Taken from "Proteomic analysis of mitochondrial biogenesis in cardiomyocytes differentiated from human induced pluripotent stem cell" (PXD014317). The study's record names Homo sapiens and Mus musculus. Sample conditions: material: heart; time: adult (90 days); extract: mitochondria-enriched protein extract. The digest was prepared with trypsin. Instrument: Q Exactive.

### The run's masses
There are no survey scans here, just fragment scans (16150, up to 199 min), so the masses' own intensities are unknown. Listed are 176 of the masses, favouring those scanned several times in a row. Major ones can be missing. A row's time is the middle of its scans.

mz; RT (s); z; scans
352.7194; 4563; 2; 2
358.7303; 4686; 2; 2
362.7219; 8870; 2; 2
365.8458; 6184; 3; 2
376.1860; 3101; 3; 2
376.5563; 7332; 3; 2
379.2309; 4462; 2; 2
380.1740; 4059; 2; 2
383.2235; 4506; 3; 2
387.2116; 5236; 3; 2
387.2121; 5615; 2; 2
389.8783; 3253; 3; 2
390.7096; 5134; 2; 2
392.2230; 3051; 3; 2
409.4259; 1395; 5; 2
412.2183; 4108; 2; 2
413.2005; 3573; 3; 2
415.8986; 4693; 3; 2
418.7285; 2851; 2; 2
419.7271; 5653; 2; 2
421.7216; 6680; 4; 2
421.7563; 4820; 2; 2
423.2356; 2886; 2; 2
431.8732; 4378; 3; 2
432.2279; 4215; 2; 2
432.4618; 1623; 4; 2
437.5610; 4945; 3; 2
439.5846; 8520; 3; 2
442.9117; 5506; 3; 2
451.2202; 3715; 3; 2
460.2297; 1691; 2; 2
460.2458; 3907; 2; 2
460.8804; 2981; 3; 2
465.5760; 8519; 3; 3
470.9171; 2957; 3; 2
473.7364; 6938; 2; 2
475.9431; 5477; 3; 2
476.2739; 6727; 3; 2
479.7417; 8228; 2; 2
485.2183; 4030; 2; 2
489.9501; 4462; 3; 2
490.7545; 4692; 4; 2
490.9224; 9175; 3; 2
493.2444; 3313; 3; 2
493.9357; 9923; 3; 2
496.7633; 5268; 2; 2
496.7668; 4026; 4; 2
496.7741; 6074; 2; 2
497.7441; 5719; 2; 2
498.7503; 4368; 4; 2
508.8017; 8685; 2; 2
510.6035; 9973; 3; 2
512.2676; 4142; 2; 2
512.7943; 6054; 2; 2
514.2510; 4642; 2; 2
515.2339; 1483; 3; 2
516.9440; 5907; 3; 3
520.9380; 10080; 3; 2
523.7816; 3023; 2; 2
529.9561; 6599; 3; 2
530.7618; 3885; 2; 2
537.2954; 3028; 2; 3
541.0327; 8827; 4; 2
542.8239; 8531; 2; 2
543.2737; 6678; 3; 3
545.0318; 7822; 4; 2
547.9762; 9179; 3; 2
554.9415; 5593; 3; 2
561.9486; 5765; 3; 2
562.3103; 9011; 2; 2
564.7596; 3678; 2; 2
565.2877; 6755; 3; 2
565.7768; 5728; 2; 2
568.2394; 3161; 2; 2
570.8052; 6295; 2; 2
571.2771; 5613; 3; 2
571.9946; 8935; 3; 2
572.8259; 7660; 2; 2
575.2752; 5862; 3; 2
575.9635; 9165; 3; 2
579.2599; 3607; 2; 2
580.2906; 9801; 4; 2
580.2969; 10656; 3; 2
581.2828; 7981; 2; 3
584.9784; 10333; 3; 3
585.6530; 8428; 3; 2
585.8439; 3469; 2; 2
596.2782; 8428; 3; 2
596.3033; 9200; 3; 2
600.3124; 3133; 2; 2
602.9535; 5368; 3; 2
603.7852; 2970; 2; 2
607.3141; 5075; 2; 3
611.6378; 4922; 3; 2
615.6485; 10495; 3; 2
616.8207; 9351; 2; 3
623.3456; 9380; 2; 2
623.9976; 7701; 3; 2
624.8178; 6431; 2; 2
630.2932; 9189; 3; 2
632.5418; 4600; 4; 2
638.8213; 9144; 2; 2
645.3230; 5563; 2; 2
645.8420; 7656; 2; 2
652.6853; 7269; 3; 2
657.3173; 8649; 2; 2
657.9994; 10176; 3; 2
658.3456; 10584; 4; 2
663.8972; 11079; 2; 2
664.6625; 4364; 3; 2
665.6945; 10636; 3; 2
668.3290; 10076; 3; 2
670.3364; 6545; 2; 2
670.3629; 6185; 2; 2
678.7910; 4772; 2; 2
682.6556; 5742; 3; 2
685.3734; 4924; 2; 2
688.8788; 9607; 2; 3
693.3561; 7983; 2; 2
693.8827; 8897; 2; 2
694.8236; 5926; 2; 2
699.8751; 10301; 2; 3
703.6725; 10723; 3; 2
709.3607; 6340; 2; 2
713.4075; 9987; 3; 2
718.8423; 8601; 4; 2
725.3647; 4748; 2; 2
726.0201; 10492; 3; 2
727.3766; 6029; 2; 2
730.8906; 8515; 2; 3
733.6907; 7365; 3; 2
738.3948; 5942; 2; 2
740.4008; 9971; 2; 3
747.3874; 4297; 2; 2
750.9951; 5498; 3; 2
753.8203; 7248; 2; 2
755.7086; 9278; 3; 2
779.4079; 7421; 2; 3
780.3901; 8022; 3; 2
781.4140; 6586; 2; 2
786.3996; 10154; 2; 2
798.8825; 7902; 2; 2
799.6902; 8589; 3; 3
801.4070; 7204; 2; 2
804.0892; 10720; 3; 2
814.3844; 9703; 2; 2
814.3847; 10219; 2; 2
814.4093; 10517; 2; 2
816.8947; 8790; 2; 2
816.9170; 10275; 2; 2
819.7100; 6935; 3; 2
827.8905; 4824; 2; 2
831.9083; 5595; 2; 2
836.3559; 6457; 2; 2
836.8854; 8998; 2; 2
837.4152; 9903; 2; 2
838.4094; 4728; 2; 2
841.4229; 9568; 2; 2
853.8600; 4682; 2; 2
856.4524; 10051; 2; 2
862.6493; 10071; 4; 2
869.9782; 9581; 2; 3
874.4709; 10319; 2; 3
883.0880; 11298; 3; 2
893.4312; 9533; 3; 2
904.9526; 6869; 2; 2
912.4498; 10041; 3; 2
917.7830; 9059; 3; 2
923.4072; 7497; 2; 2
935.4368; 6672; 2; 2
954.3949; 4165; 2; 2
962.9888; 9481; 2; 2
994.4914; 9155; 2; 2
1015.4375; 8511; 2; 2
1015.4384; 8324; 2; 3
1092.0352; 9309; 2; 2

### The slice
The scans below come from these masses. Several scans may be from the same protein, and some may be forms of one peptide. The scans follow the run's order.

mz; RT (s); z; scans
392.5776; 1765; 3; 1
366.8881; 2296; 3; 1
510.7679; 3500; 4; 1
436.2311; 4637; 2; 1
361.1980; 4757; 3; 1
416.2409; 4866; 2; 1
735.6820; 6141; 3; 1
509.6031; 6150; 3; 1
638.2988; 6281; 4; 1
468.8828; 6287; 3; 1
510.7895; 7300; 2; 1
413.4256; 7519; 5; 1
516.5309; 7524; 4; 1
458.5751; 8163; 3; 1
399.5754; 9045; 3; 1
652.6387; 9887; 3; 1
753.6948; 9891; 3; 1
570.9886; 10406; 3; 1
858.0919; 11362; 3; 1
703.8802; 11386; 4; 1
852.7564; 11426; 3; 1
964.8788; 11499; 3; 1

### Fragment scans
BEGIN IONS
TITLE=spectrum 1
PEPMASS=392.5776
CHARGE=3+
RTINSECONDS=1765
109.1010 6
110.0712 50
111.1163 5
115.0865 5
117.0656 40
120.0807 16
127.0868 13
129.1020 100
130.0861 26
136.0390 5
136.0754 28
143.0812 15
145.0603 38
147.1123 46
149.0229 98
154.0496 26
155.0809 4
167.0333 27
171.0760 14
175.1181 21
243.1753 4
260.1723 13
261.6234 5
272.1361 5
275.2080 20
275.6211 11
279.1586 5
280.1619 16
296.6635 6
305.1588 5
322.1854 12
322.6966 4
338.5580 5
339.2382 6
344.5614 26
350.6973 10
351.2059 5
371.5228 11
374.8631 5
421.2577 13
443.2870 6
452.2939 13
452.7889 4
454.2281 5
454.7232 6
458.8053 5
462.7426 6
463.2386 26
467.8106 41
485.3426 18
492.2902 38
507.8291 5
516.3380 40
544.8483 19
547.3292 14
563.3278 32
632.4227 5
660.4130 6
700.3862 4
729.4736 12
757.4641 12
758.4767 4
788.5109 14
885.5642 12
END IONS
What each peak is:
117.0656,a2
129.1020,y1-H2O
130.0861,y1-NH3
145.0603,b2
147.1123,y1
243.1753,y4(2+)
275.2080,y2
296.6635,b6(2+)
339.2382,internal-PLK
344.5614,y9(3+)
467.8106,y8(2+)
485.3426,y4
507.8291,y9-NH3(2+)
516.3380,y9(2+)
544.8483,y10(2+)
547.3292,internal-PPRPV
660.4130,internal-PRPVPL
Interpretation: SGPPRPVPLKK
Certainty: firm
Probable co-eluting peptide: SM[Oxidation]QNHAAVFR (3+, m/z 392.86): y1 175.1181, y2 322.1854, y3 421.2577, y4 492.2902, y5 563.3278, y6 700.3862

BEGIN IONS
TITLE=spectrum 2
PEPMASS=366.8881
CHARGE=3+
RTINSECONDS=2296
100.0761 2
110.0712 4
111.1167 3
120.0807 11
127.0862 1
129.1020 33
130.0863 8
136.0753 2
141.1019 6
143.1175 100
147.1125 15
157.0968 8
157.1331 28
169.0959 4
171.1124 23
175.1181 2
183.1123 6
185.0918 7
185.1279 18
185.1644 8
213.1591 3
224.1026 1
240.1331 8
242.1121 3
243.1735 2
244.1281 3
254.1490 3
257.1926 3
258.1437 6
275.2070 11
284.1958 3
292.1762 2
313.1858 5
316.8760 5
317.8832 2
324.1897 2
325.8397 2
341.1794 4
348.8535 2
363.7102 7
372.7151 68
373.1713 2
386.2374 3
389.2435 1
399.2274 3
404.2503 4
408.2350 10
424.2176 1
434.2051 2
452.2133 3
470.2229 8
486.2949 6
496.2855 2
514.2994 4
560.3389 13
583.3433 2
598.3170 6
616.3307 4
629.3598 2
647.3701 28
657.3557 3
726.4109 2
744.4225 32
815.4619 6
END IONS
What each peak is:
129.1020,y1-H2O
130.0863,y1-NH3
141.1019,internal-AP-CO
143.1175,a2
147.1125,y1
157.0968,internal-GV
157.1331,internal-IA-CO
169.0959,internal-AP
171.1124,b2
185.0918,internal-PS
185.1279,internal-IA
185.1644,internal-VI-CO
213.1591,internal-VI
224.1026,internal-PSG-H2O
240.1331,internal-EK-H2O
242.1121,internal-PSG
244.1281,internal-SGV
258.1437,internal-EK
275.2070,y2
284.1958,b3
324.1897,y6(2+)
341.1794,internal-PSGV
363.7102,y7-H2O(2+)
372.7151,y7(2+)
373.1713,internal-SGVE
386.2374,y3-H2O
399.2274,y8-H2O(2+)
404.2503,y3
408.2350,y8(2+)
470.2229,internal-PSGVE
486.2949,y4-NH3
560.3389,y5
598.3170,internal-PSGVEK
629.3598,y6-H2O
647.3701,y6
726.4109,y7-H2O
744.4225,y7
815.4619,y8
Interpretation: AVIAPSGVEKK
Certainty: firm

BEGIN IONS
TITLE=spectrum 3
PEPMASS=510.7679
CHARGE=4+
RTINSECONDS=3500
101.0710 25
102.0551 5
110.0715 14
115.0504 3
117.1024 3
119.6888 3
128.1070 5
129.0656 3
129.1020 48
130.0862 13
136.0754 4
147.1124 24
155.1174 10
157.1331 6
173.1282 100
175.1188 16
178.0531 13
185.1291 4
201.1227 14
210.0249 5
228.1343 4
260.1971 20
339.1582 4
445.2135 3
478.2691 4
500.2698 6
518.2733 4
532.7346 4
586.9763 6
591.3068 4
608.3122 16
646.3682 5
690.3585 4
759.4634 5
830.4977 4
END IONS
What each peak is:
101.0710,immonium Q
102.0551,immonium E
110.0715,immonium H
129.1020,y1-H2O
130.0862,y1-NH3
147.1124,y1
157.1331,internal-AL-CO
173.1282,a2
185.1291,internal-AL
201.1227,b2
228.1343,internal-VQ
260.1971,y2
500.2698,y4-H2O
518.2733,y4
646.3682,y5
759.4634,y6
830.4977,y7
Interpretation: TVQQHQM[Oxidation]VNQALKEEIK
Certainty: good

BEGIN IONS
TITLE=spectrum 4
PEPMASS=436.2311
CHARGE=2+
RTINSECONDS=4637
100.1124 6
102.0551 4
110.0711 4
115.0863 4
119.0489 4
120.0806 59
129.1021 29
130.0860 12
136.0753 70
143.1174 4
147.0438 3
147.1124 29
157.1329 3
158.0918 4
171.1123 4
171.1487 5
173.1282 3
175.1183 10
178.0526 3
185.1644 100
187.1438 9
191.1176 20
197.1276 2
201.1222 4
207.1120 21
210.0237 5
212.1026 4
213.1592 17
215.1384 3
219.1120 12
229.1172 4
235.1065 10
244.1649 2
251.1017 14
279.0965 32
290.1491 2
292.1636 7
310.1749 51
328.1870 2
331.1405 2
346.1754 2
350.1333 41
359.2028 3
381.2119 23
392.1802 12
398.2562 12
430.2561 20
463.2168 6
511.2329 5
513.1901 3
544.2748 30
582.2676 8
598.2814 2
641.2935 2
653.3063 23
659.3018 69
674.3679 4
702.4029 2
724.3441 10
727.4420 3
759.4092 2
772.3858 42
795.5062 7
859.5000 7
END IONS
What each peak is:
129.1021,y1-H2O
130.0860,y1-NH3
136.0753,immonium Y
147.1124,y1
185.1644,a2
201.1222,internal-LD-CO
207.1120,internal-YA-CO
213.1592,b2
229.1172,internal-LD
235.1065,internal-YA
251.1017,internal-DY-CO
279.0965,internal-DY
292.1636,y2-H2O
310.1749,y2
328.1870,b3
350.1333,internal-DYA
381.2119,y3
392.1802,internal-LDY
463.2168,internal-LDYA
544.2748,y4
641.2935,y5-H2O
659.3018,y5
772.3858,y6
Interpretation: VLDYAYK
Certainty: firm

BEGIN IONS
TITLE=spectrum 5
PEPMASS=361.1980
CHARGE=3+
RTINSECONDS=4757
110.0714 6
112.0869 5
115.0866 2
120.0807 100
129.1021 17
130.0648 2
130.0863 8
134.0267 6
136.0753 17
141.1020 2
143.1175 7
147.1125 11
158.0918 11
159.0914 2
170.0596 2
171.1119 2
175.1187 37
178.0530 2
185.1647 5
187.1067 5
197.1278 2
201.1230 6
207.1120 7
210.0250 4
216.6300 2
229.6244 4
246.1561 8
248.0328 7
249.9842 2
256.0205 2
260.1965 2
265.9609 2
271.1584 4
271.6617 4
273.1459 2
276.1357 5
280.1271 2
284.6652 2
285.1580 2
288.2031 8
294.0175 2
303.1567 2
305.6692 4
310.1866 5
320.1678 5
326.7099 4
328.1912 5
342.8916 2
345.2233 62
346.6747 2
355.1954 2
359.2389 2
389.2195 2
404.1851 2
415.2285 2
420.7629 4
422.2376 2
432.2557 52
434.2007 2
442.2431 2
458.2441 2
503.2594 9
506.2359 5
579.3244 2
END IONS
What each peak is:
112.0869,immonium R-NH3
120.0807,immonium F
143.1175,internal-GL-CO
158.0918,y1-NH3
171.1119,internal-GL
175.1187,y1
216.6300,y4(2+)
276.1357,b2
288.2031,y2
345.2233,y3
355.1954,precursor-H2O(3+)
389.2195,b3
415.2285,y4-NH3
432.2557,y4
503.2594,b4
579.3244,y5
Interpretation: M[Oxidation]KLNFSGLR
Certainty: firm

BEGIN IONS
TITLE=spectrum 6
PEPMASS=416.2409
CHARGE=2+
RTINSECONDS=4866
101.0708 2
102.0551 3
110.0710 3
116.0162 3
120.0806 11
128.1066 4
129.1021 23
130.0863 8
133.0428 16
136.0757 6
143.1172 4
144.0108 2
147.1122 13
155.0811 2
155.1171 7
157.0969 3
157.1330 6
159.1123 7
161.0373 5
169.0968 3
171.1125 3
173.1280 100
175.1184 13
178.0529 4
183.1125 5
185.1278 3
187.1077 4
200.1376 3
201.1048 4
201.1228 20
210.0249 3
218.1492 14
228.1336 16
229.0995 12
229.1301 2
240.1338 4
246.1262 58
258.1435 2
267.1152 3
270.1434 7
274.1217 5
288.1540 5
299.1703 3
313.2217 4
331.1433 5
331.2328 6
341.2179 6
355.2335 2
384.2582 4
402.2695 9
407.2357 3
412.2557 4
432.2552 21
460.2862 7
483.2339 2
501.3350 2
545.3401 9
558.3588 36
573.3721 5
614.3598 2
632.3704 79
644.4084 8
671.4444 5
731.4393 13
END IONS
What each peak is:
129.1021,y1-H2O
130.0863,y1-NH3
133.0428,a1
147.1122,y1
200.1376,y2-H2O
201.1228,y2-NH3
218.1492,y2
228.1336,internal-GVA
246.1262,a2
274.1217,b2
313.2217,y3-H2O
331.1433,b3
331.2328,y3
341.2179,internal-LGVA
355.2335,internal-VALA
384.2582,y4-H2O
402.2695,y4
407.2357,precursor-H2O(2+)
483.2339,b5-H2O
501.3350,y5
558.3588,y6
671.4444,y7
Interpretation: C[Carbamidomethyl]LGVALAK
Certainty: firm
Probable co-eluting peptide: VSALSVVR (2+, m/z 415.76): y1 175.1184, b2 187.1077, b3 258.1435, y4 460.2862, y5 573.3721, y6 644.4084, y7 731.4393

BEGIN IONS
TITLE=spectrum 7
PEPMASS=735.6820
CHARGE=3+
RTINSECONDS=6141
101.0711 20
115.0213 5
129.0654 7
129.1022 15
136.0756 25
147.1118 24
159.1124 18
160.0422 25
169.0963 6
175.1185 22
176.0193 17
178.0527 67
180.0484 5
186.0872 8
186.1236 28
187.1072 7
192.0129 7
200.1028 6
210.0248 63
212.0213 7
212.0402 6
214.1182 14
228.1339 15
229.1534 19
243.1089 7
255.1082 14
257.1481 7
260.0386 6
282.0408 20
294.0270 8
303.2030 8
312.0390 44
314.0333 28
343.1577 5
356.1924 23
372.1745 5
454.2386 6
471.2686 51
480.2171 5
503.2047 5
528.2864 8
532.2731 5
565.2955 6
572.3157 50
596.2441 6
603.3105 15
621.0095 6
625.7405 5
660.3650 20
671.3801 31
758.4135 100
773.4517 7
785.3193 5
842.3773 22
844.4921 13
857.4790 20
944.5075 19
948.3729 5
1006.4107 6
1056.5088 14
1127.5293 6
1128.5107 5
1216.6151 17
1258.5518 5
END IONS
What each peak is:
101.0711,immonium Q
136.0756,immonium Y
175.1185,y1
186.0872,internal-GAG
228.1339,b2
243.1089,internal-GAGG
356.1924,b3
454.2386,y4-NH3
471.2686,y4
565.2955,y12(2+)
572.3157,y5
671.3801,y6
758.4135,y7
785.3193,b7
857.4790,y8
944.5075,y9
948.3729,b8
Interpretation: LNQPDC[Carbamidomethyl]GYGAGGASVSVTPAQR
Certainty: firm

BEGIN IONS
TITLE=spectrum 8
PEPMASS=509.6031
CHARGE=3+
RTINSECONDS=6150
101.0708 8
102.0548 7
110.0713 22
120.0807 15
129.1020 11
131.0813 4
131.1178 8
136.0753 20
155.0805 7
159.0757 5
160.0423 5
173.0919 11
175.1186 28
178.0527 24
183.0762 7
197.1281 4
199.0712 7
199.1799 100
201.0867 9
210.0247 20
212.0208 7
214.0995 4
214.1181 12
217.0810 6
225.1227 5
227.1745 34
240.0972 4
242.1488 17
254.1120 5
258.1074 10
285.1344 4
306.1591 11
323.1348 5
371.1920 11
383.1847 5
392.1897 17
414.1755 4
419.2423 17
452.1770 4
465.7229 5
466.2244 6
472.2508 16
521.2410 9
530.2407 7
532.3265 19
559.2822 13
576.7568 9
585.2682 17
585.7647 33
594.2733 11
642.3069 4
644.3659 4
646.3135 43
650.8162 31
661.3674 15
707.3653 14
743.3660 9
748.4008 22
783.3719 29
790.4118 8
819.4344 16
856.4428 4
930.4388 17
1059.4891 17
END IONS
What each peak is:
101.0708,immonium Q
102.0548,immonium E
110.0713,immonium H
120.0807,immonium F
173.0919,internal-AE-CO
175.1186,y1
183.0762,internal-AE-H2O
199.1799,a2
201.0867,internal-AE
227.1745,b2
240.0972,internal-QE-H2O
242.1488,internal-IQ
258.1074,internal-QE
285.1344,internal-FH
371.1920,internal-IQE
383.1847,y7-H2O(2+)
392.1897,y7(2+)
414.1755,internal-EFH
465.7229,y8(2+)
472.2508,y4
521.2410,y9-H2O(2+)
530.2407,y9(2+)
559.2822,y5
585.2682,y10-H2O(2+)
585.7647,y10-NH3(2+)
594.2733,y10(2+)
642.3069,y11-NH3(2+)
646.3135,y6
650.8162,y11(2+)
783.3719,y7
930.4388,y8
1059.4891,y9
Interpretation: LLIQEFHSSPAER
Certainty: firm

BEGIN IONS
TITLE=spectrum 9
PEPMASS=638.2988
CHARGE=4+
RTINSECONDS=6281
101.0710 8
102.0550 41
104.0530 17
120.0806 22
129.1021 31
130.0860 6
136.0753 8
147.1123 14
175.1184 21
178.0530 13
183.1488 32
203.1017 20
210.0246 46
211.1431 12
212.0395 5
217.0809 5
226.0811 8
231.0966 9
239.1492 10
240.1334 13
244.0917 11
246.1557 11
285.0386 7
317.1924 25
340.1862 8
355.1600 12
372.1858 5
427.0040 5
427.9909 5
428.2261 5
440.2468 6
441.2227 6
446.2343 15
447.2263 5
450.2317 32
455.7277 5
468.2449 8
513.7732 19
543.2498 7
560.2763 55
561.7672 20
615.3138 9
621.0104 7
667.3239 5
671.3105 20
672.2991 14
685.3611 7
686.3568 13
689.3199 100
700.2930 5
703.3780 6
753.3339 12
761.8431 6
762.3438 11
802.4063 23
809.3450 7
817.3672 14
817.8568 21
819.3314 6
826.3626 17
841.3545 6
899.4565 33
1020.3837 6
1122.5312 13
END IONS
What each peak is:
101.0710,a1
102.0550,immonium E
104.0530,immonium M
120.0806,b2-H2O(2+)
175.1184,y1
183.1488,internal-PI-CO
211.1431,internal-PI
217.0809,internal-SE
226.0811,internal-EN-H2O
239.1492,b2-H2O
240.1334,b2-NH3
244.0917,internal-EN
246.1557,y2
317.1924,y3
340.1862,internal-EPI
355.1600,b3-NH3
372.1858,b3
428.2261,y4-H2O
441.2227,y8-H2O(2+)
446.2343,y4
447.2263,internal-DIFA
450.2317,y8(2+)
468.2449,b4-NH3
543.2498,y5-NH3
560.2763,y5
615.3138,b5-NH3
671.3105,y6-H2O
672.2991,y6-NH3
685.3611,b6-H2O
689.3199,y6
703.3780,b6
753.3339,b13-NH3(2+)
761.8431,b13(2+)
762.3438,b13(2+) iso1
802.4063,y7
817.3672,b14-H2O(2+)
817.8568,b14-NH3(2+)
826.3626,b14(2+)
899.4565,y8
Interpretation: QKDIFAMDDKSENEPIENEAAR
Certainty: firm

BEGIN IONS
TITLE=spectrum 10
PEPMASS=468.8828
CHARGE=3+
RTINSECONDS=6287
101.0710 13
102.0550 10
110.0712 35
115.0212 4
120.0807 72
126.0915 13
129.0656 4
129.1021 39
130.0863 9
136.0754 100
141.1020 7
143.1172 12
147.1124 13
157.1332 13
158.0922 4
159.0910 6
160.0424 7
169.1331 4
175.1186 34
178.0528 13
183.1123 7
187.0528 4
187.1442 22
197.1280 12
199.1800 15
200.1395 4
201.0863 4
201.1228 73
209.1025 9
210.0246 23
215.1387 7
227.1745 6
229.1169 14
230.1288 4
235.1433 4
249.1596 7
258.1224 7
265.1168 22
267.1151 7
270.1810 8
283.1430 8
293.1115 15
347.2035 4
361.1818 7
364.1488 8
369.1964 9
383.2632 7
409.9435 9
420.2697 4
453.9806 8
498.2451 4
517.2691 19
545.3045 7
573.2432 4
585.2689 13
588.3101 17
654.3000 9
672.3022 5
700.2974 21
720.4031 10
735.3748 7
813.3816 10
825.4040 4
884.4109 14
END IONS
What each peak is:
102.0550,immonium E
110.0712,immonium H
136.0754,immonium Y
158.0922,y1-NH3
175.1186,y1
201.1228,a2
229.1169,b2
364.1488,internal-YEA
369.1964,y3
498.2451,y4
585.2689,y5
700.2974,y6
813.3816,y7
884.4109,y8
Interpretation: DLYEAIDSEGHR
Certainty: firm

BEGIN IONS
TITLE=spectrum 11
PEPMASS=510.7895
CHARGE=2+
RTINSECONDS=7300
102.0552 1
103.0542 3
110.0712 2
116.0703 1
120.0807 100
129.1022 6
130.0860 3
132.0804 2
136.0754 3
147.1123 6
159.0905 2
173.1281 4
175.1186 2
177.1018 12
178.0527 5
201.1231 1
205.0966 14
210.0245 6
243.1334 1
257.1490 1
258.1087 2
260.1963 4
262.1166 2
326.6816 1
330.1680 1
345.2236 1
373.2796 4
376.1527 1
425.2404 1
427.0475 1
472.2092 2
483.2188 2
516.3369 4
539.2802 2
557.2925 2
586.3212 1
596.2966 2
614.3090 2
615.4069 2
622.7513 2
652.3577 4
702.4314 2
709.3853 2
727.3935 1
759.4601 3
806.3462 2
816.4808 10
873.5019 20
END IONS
What each peak is:
102.0552,immonium E
120.0807,immonium F
129.1022,y1-H2O
130.0860,y1-NH3
147.1123,y1
177.1018,a2
205.0966,b2
243.1334,internal-EI
260.1963,y2
262.1166,b3
330.1680,internal-SEI
373.2796,y3
759.4601,y7
816.4808,y8
Interpretation: GFGIGSEILK
Certainty: good

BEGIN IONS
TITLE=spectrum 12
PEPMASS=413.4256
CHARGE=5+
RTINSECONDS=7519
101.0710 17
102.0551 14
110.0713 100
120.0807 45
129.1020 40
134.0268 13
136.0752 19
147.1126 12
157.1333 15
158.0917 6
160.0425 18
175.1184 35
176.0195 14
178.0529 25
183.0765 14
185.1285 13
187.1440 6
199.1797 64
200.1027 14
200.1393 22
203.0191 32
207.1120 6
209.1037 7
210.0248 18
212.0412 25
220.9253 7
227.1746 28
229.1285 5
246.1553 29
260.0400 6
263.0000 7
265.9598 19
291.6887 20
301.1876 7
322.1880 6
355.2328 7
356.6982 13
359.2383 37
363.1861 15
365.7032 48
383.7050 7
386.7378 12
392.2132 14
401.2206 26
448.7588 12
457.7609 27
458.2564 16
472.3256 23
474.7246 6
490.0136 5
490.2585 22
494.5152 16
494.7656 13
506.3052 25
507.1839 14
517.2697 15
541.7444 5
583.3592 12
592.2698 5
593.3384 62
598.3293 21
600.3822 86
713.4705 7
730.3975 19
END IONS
What each peak is:
101.0710,immonium Q
102.0551,immonium E
110.0713,immonium H
120.0807,immonium F
157.1333,internal-AL-CO
158.0917,y1-NH3
175.1184,y1
183.0765,b2-NH3
185.1285,internal-AL
199.1797,internal-LL-CO
200.1027,b2
209.1037,internal-AH
227.1746,internal-LL
229.1285,y2-NH3
246.1553,y2
322.1880,internal-LAH
356.6982,y6-H2O(2+)
359.2383,y3
365.7032,y6(2+)
392.2132,y7-H2O(2+)
401.2206,y7(2+)
448.7588,y8-H2O(2+)
457.7609,y8(2+)
474.7246,b8-NH3(2+)
506.3052,y4
593.3384,y5
730.3975,y6
Interpretation: AQEEHIKEALLAHSFLAR
Certainty: firm

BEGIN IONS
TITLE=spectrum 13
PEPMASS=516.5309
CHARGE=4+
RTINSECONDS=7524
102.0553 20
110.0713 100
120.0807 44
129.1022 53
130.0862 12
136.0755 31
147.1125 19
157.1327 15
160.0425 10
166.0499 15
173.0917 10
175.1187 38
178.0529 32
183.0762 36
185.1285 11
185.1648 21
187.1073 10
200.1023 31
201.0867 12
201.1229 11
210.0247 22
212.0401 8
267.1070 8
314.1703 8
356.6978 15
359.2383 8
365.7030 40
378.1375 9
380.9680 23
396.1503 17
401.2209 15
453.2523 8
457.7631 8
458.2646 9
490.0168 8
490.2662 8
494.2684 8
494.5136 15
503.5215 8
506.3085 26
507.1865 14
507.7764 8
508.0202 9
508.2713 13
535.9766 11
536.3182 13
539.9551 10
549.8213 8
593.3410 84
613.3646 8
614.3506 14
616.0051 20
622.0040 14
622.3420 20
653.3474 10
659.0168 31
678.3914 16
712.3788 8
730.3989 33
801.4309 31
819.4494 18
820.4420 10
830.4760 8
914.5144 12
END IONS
Same neutral mass as scan 12, at another charge and at about the same time. Recurring here: that scan's y1, y3, y4, y5, y6, y6(2+), y7(2+) and y8(2+).
What each peak is:
102.0553,immonium E
110.0713,immonium H
120.0807,immonium F
157.1327,internal-AL-CO
173.0917,internal-EA-CO
175.1187,y1
183.0762,b2-NH3
185.1285,internal-AL
200.1023,b2
201.0867,internal-EA
267.1070,internal-EH
314.1703,internal-EAL
356.6978,y6-H2O(2+)
359.2383,y3
365.7030,y6(2+)
378.1375,internal-EEH-H2O
396.1503,internal-EEH
401.2209,y7(2+)
457.7631,y8(2+)
458.2646,y8(2+) iso1
506.3085,y4
535.9766,y14(3+)
549.8213,y10(2+)
593.3410,y5
614.3506,y11(2+)
622.0040,y16(3+)
622.3420,y16(3+) iso1
678.3914,y12(2+)
712.3788,y6-H2O
730.3989,y6
801.4309,y7
914.5144,y8
Interpretation: AQEEHIKEALLAHSFLAR
Certainty: firm

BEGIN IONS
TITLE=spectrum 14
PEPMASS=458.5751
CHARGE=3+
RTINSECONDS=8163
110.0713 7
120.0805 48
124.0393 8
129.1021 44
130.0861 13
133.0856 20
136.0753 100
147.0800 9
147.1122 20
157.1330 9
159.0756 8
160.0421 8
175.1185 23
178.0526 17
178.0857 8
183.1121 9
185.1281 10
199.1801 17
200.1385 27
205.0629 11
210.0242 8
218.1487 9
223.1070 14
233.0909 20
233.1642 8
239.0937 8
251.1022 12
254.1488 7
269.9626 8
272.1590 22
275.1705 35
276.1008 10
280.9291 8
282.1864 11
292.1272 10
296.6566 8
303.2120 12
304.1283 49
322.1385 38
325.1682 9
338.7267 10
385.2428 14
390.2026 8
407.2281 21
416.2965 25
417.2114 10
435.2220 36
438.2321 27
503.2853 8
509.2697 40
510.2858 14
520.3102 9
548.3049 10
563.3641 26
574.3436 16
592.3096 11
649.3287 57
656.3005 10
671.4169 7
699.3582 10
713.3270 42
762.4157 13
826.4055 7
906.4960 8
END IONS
What each peak is:
129.1021,y1-H2O
130.0861,y1-NH3
136.0753,immonium Y
147.1122,y1
157.1330,internal-AL-CO
159.0756,internal-SA
185.1281,internal-AL
200.1385,y2-H2O
205.0629,internal-GM[Oxidation]
218.1487,y2
223.1070,a2
233.0909,b2-H2O
251.1022,b2
254.1488,internal-SAL-H2O
272.1590,internal-SAL
275.1705,y3
276.1008,internal-GM[Oxidation]A
292.1272,internal-AYG
304.1283,b3-H2O
322.1385,b3
385.2428,internal-SALI
407.2281,a4
417.2114,b4-H2O
435.2220,b4
438.2321,y4
509.2697,y5
520.3102,a5
548.3049,b5
592.3096,y6-CH4SO
649.3287,y7-CH4SO
656.3005,y6
713.3270,y7
762.4157,y8-CH4SO
826.4055,y8
Interpretation: YSALIIGM[Oxidation]AYGAK
Certainty: firm

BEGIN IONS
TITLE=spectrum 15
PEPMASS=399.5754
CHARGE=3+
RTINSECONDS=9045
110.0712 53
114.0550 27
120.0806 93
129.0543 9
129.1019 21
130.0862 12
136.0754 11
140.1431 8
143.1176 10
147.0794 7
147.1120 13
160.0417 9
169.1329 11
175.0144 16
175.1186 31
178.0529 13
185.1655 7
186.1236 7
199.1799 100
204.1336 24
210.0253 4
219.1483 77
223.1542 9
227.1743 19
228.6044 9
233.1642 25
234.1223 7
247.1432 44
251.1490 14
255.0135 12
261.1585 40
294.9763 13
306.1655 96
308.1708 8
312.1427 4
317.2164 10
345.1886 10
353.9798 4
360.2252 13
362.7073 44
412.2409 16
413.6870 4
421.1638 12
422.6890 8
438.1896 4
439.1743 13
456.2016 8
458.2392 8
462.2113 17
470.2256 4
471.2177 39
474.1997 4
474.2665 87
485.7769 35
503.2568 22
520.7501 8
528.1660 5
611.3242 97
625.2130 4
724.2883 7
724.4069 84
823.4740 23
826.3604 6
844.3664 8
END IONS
What each peak is:
110.0712,immonium H
120.0806,immonium F
175.1186,y1
199.1799,a2
219.1483,internal-FV-CO
223.1542,internal-LH-CO
227.1743,b2
233.1642,internal-LF-CO
247.1432,internal-FV
251.1490,internal-LH
261.1585,internal-LF
306.1655,y5(2+)
308.1708,internal-LHG
360.2252,internal-LFV
362.7073,y6(2+)
412.2409,y7(2+)
474.2665,y4
485.7769,y8(2+)
611.3242,y5
724.4069,y6
823.4740,y7
Interpretation: LLFVLHGLER
Certainty: firm

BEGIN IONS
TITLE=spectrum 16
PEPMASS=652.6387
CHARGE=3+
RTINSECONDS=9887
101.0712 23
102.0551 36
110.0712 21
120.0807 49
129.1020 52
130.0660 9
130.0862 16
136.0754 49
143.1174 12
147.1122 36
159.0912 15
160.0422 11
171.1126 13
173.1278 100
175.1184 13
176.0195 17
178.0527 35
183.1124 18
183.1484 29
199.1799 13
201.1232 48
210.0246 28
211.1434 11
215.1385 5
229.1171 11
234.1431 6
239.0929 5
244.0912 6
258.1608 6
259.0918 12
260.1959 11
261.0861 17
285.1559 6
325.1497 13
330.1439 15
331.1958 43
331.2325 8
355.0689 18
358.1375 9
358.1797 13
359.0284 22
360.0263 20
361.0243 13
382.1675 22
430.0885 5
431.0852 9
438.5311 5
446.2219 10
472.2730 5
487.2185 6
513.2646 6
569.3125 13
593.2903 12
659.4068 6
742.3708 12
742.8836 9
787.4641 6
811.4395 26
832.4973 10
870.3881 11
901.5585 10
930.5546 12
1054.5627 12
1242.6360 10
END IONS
What each peak is:
102.0551,a1
120.0807,immonium F
129.1020,y1-H2O
130.0862,y1-NH3
136.0754,immonium Y
147.1122,y1
201.1232,a2
229.1171,b2
234.1431,y2
285.1559,internal-NGL
325.1497,b3-H2O
331.1958,y3
358.1797,internal-PIM[Oxidation]
382.1675,b4-H2O
446.2219,y4
487.2185,internal-PIM[Oxidation]E
513.2646,b5
593.2903,y5
870.3881,y7
Interpretation: EVNGLPIM[Oxidation]ESNYFDPSK
Certainty: firm

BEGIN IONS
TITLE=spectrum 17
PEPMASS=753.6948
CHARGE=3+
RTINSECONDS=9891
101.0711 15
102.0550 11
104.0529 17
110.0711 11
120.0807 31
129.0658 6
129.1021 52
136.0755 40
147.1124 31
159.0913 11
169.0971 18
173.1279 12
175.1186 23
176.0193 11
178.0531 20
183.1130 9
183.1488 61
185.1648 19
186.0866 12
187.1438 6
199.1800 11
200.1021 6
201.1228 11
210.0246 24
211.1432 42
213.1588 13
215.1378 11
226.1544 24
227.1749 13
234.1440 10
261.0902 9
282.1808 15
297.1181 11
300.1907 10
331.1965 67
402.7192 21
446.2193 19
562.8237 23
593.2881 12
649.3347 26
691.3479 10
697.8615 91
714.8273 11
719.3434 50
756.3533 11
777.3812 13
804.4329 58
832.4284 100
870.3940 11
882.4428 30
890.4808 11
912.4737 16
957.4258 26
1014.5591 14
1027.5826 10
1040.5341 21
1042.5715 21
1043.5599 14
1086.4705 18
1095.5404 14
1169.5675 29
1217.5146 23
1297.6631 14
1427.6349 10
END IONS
Compared with scan 16, this peptide measures about 303.17 Da heavier. Shared peaks include that scan's y1, y2, y3, y4, y5 and y7.
What each peak is:
102.0550,immonium E
104.0529,immonium M
120.0807,immonium F
129.1021,y1-H2O
136.0755,immonium Y
147.1124,y1
234.1440,y2
331.1965,y3
446.2193,y4
593.2881,y5
691.3479,a6
719.3434,b6
756.3533,y6
804.4329,a7
832.4284,b7
870.3940,y7
957.4258,y8
1042.5715,b9
1086.4705,y9
1217.5146,y10
1427.6349,y12
Interpretation: YREVNGLPIMESNYFDPSK
Certainty: firm

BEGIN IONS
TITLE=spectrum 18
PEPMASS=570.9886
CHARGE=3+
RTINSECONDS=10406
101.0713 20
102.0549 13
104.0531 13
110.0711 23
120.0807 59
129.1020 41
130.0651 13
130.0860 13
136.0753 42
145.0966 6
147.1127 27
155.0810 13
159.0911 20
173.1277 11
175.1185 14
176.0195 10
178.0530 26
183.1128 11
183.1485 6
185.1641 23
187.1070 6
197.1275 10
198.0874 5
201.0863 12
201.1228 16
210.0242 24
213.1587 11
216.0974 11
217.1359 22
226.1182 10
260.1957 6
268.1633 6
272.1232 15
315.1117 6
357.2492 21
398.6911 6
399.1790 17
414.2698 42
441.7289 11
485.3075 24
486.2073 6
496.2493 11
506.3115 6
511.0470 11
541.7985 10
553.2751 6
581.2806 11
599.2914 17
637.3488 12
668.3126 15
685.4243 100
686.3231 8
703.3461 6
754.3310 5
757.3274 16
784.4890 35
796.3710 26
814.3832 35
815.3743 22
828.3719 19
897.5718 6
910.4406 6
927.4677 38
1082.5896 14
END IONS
What each peak is:
101.0713,immonium Q
110.0711,immonium H
120.0807,immonium F
129.1020,y1-H2O
130.0860,y1-NH3
147.1127,y1
155.0810,internal-GP
173.1277,internal-SL-CO
183.1128,internal-SL-H2O
185.1641,internal-LV-CO
198.0874,internal-SQ-H2O
201.1228,internal-SL
213.1587,internal-LV
216.0974,internal-SQ
226.1182,internal-AGP
260.1957,y2
268.1633,internal-GPL
357.2492,y3
398.6911,b7-H2O(2+)
399.1790,b3
414.2698,y4
485.3075,y5
486.2073,b4
581.2806,b5-H2O
599.2914,b5
668.3126,b6-H2O
685.4243,y7
686.3231,b6
784.4890,y8
796.3710,b7-H2O
814.3832,b7
897.5718,y9
910.4406,b8-NH3
927.4677,b8
Interpretation: NFHSLSQLVLSAGPLK
Certainty: firm

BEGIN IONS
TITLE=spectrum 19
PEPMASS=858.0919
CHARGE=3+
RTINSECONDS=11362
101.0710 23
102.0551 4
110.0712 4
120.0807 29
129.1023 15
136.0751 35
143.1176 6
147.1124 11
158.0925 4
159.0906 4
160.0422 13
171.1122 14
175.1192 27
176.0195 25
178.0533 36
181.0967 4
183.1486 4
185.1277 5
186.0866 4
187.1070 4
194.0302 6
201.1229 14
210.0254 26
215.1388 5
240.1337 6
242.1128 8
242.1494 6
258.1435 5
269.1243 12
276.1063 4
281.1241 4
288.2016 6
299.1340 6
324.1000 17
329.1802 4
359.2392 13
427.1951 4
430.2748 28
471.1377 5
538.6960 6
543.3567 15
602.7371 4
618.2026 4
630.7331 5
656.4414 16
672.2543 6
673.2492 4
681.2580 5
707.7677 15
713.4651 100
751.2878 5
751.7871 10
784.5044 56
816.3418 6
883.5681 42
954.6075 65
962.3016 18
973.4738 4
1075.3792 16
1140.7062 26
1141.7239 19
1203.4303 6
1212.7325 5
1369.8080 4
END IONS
What each peak is:
101.0710,immonium Q
120.0807,immonium F
136.0751,immonium Y
143.1176,internal-VA-CO
158.0925,y1-NH3
171.1122,internal-VA
175.1192,y1
185.1277,internal-LA
186.0866,internal-QG
187.1070,internal-SV
240.1337,internal-ASV-H2O
242.1494,internal-IQ
258.1435,internal-ASV
288.2016,y2
324.1000,b2
329.1802,internal-ASVA
359.2392,y3
430.2748,y4
471.1377,b3
543.3567,y5
618.2026,b4
656.4414,y6
713.4651,y7
784.5044,y8
883.5681,y9
954.6075,y10
962.3016,b7
1075.3792,b8
1140.7062,y12
1203.4303,b9
1369.8080,y15
Interpretation: YC[Carbamidomethyl]M[Oxidation]FNDDIQGTASVAVAGILAALR
Certainty: good

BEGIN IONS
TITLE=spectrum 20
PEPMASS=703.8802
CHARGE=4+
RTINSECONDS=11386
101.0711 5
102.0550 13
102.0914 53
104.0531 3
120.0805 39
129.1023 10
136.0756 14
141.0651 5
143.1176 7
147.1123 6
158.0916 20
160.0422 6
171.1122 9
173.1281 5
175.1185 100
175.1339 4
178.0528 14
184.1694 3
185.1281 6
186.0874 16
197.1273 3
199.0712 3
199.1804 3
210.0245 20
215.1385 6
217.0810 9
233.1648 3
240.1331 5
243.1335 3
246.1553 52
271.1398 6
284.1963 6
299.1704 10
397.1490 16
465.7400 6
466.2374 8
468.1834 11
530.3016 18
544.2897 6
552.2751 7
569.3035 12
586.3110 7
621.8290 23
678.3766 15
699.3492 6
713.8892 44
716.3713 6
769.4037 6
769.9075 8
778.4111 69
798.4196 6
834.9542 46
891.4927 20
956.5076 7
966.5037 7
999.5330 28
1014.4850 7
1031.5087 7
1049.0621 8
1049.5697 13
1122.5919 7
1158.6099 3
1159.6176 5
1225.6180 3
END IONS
What each peak is:
101.0711,immonium Q
102.0550,immonium E
120.0805,immonium F
143.1176,internal-LG-CO
158.0916,a2
171.1122,internal-LG
175.1185,y1
185.1281,internal-AL
186.0874,b2
199.0712,internal-SE-H2O
215.1385,internal-EL-CO
217.0810,internal-SE
243.1335,internal-EL
271.1398,internal-GNV
299.1704,b3
465.7400,y7(2+)
530.3016,y4
552.2751,b6-NH3
569.3035,b6
586.3110,y9(2+)
621.8290,y10(2+)
678.3766,y11(2+)
699.3492,b7-NH3
713.8892,y12(2+)
716.3713,b7
769.4037,y13-H2O(2+)
769.9075,y13-H2O(2+) iso1
778.4111,y13(2+)
798.4196,b8-NH3
834.9542,y14(2+)
891.4927,y15(2+)
999.5330,y17(2+)
1014.4850,b10-NH3
1031.5087,b10
1049.0621,y18(2+)
1049.5697,y18(2+) iso1
1122.5919,y19(2+)
1225.6180,y10-NH3
Interpretation: NALGNVFVSELLEALAQLREDQQVR
Certainty: firm

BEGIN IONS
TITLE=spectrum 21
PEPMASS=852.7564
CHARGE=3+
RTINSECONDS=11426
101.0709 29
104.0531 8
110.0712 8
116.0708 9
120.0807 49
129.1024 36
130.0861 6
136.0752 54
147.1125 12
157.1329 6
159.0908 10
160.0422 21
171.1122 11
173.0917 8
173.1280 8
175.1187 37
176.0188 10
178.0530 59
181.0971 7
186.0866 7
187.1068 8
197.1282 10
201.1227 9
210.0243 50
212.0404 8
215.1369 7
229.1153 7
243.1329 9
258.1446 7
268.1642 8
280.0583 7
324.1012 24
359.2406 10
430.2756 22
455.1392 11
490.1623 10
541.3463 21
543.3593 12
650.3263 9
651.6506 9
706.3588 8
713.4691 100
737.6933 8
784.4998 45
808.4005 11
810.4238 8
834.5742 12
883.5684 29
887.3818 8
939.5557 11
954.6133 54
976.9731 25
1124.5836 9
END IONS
Compared with scan 19, the neutral mass is about 16.01 Da lighter. Recurring here: that scan's y1, y3, y4, y5, y7, y8, y9 and y10. Shifted by that mass: that scan's b3 to 455.1392.
What each peak is:
101.0709,immonium Q
104.0531,immonium M
120.0807,immonium F
136.0752,immonium Y
171.1122,internal-VA
173.0917,internal-TA
175.1187,y1
186.0866,internal-QG
187.1068,internal-SV
201.1227,internal-DI-CO
229.1153,internal-DI
258.1446,internal-ASV
324.1012,b2
359.2406,y3
430.2756,y4
455.1392,b3
543.3593,y5
713.4691,y7
784.4998,y8
883.5684,y9
954.6133,y10
Interpretation: YC[Carbamidomethyl]MFNDDIQGTASVAVAGILAALR
Certainty: good

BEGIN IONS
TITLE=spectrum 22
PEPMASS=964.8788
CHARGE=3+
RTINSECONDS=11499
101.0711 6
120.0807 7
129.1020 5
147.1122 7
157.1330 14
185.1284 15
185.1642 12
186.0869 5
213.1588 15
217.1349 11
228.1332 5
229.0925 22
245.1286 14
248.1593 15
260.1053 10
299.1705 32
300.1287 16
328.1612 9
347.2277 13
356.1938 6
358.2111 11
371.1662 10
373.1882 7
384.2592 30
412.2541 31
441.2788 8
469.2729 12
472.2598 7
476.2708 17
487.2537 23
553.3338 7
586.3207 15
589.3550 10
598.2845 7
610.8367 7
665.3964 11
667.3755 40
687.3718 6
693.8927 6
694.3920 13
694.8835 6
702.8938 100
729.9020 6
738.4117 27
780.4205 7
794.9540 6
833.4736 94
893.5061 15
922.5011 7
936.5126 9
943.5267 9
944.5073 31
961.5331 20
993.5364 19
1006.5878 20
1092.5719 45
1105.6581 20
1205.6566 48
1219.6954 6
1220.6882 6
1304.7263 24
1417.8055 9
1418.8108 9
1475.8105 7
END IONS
What each peak is:
101.0711,immonium Q
120.0807,immonium F
129.1020,y1-H2O
147.1122,y1
157.1330,a2
185.1284,b2
185.1642,internal-LV-CO
186.0869,internal-NA
213.1588,internal-LV
217.1349,internal-IM-CO
228.1332,internal-LGG
229.0925,internal-NN
245.1286,internal-IM
248.1593,y2
260.1053,internal-MQ
299.1705,b4
300.1287,internal-NNA
328.1612,internal-VNN
347.2277,y3
358.2111,internal-PFL
371.1662,internal-NNAA
373.1882,internal-IMQ
384.2592,a5
412.2541,b5
441.2788,a6
469.2729,b6
472.2598,y8-H2O(2+)
476.2708,y4
487.2537,internal-PFLE
586.3207,internal-PFLEV
589.3550,y5
665.3964,b8
687.3718,internal-PFLEVT
780.4205,b9
833.4736,y7
893.5061,b10
943.5267,y8-H2O
944.5073,y8-NH3
961.5331,y8
1006.5878,b11
1092.5719,y9
1105.6581,b12
1205.6566,y10
1219.6954,b13
1220.6882,b13 iso1
1304.7263,y11
1417.8055,y12
1418.8108,y12 iso1
1475.8105,b16
Interpretation: ALGGIGPVDLLVNNAALVIMQPFLEVTK
Certainty: firm

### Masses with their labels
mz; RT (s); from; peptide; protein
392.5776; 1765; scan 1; SGPPRPVPLKK; Me3
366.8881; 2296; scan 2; AVIAPSGVEKK; Ndufb11
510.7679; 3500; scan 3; TVQQHQM[Oxidation]VNQALKEEIK; Bola3
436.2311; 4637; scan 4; VLDYAYK; Me3
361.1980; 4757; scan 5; M[Oxidation]KLNFSGLR; Cbr2
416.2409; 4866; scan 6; C[Carbamidomethyl]LGVALAK; Echdc2
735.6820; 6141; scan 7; LNQPDC[Carbamidomethyl]GYGAGGASVSVTPAQR; Nlrx1
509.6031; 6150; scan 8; LLIQEFHSSPAER; Tmem143
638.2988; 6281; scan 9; QKDIFAMDDKSENEPIENEAAR; Suclg2
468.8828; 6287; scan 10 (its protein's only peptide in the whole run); DLYEAIDSEGHR; Smim8 (rests on one peptide)
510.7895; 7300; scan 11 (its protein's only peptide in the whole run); GFGIGSEILK; Sat1 (rests on one peptide)
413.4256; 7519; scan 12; AQEEHIKEALLAHSFLAR; Tmem143
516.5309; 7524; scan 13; AQEEHIKEALLAHSFLAR; Tmem143
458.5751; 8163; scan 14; YSALIIGM[Oxidation]AYGAK; Atp5me
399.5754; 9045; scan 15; LLFVLHGLER; Nlrx1
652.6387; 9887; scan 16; EVNGLPIM[Oxidation]ESNYFDPSK; Ndufb11
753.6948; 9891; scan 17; YREVNGLPIMESNYFDPSK; Ndufb11
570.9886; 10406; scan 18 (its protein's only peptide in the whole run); NFHSLSQLVLSAGPLK; Tecrl (rests on one peptide)
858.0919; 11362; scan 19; YC[Carbamidomethyl]M[Oxidation]FNDDIQGTASVAVAGILAALR; Me3
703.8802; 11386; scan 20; NALGNVFVSELLEALAQLREDQQVR; Echdc2
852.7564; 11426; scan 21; YC[Carbamidomethyl]MFNDDIQGTASVAVAGILAALR; Me3
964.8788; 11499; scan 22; ALGGIGPVDLLVNNAALVIMQPFLEVTK; Cbr2

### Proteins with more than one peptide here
- Scans 1, 4, 19 and 21: 3 peptides of NADP-dependent malic enzyme, mitochondrial (Me3, Q8BMF3). These scans cover residues 38-48, 298-321 and 552-558 of its 604 residues.
- Scans 2, 16 and 17: 3 peptides of NADH dehydrogenase [ubiquinone] 1 beta subcomplex subunit 11, mitochondrial (Ndufb11, O09111). These scans cover residues 34-44 and 126-144 of its 151 residues.
- Scans 5 and 22: 2 peptides of Carbonyl reductase [NADPH] 2 (Cbr2, P08074). These scans cover residues 1-9 and 70-97 of its 244 residues.
- Scans 6 and 20: 2 peptides of Enoyl-CoA hydratase domain-containing protein 2, mitochondrial (Echdc2, Q3TLP5). These scans cover residues 58-82 and 184-191 of its 296 residues.
- Scans 7 and 15: 2 peptides of NLR family member X1 (Nlrx1, Q3TL44). These scans cover residues 237-246 and 326-347 of its 975 residues.
- Scans 8, 12 and 13: 2 peptides of Transmembrane protein 143 (Tmem143, Q8VD26). These scans cover residues 82-94 and 358-375 of its 458 residues.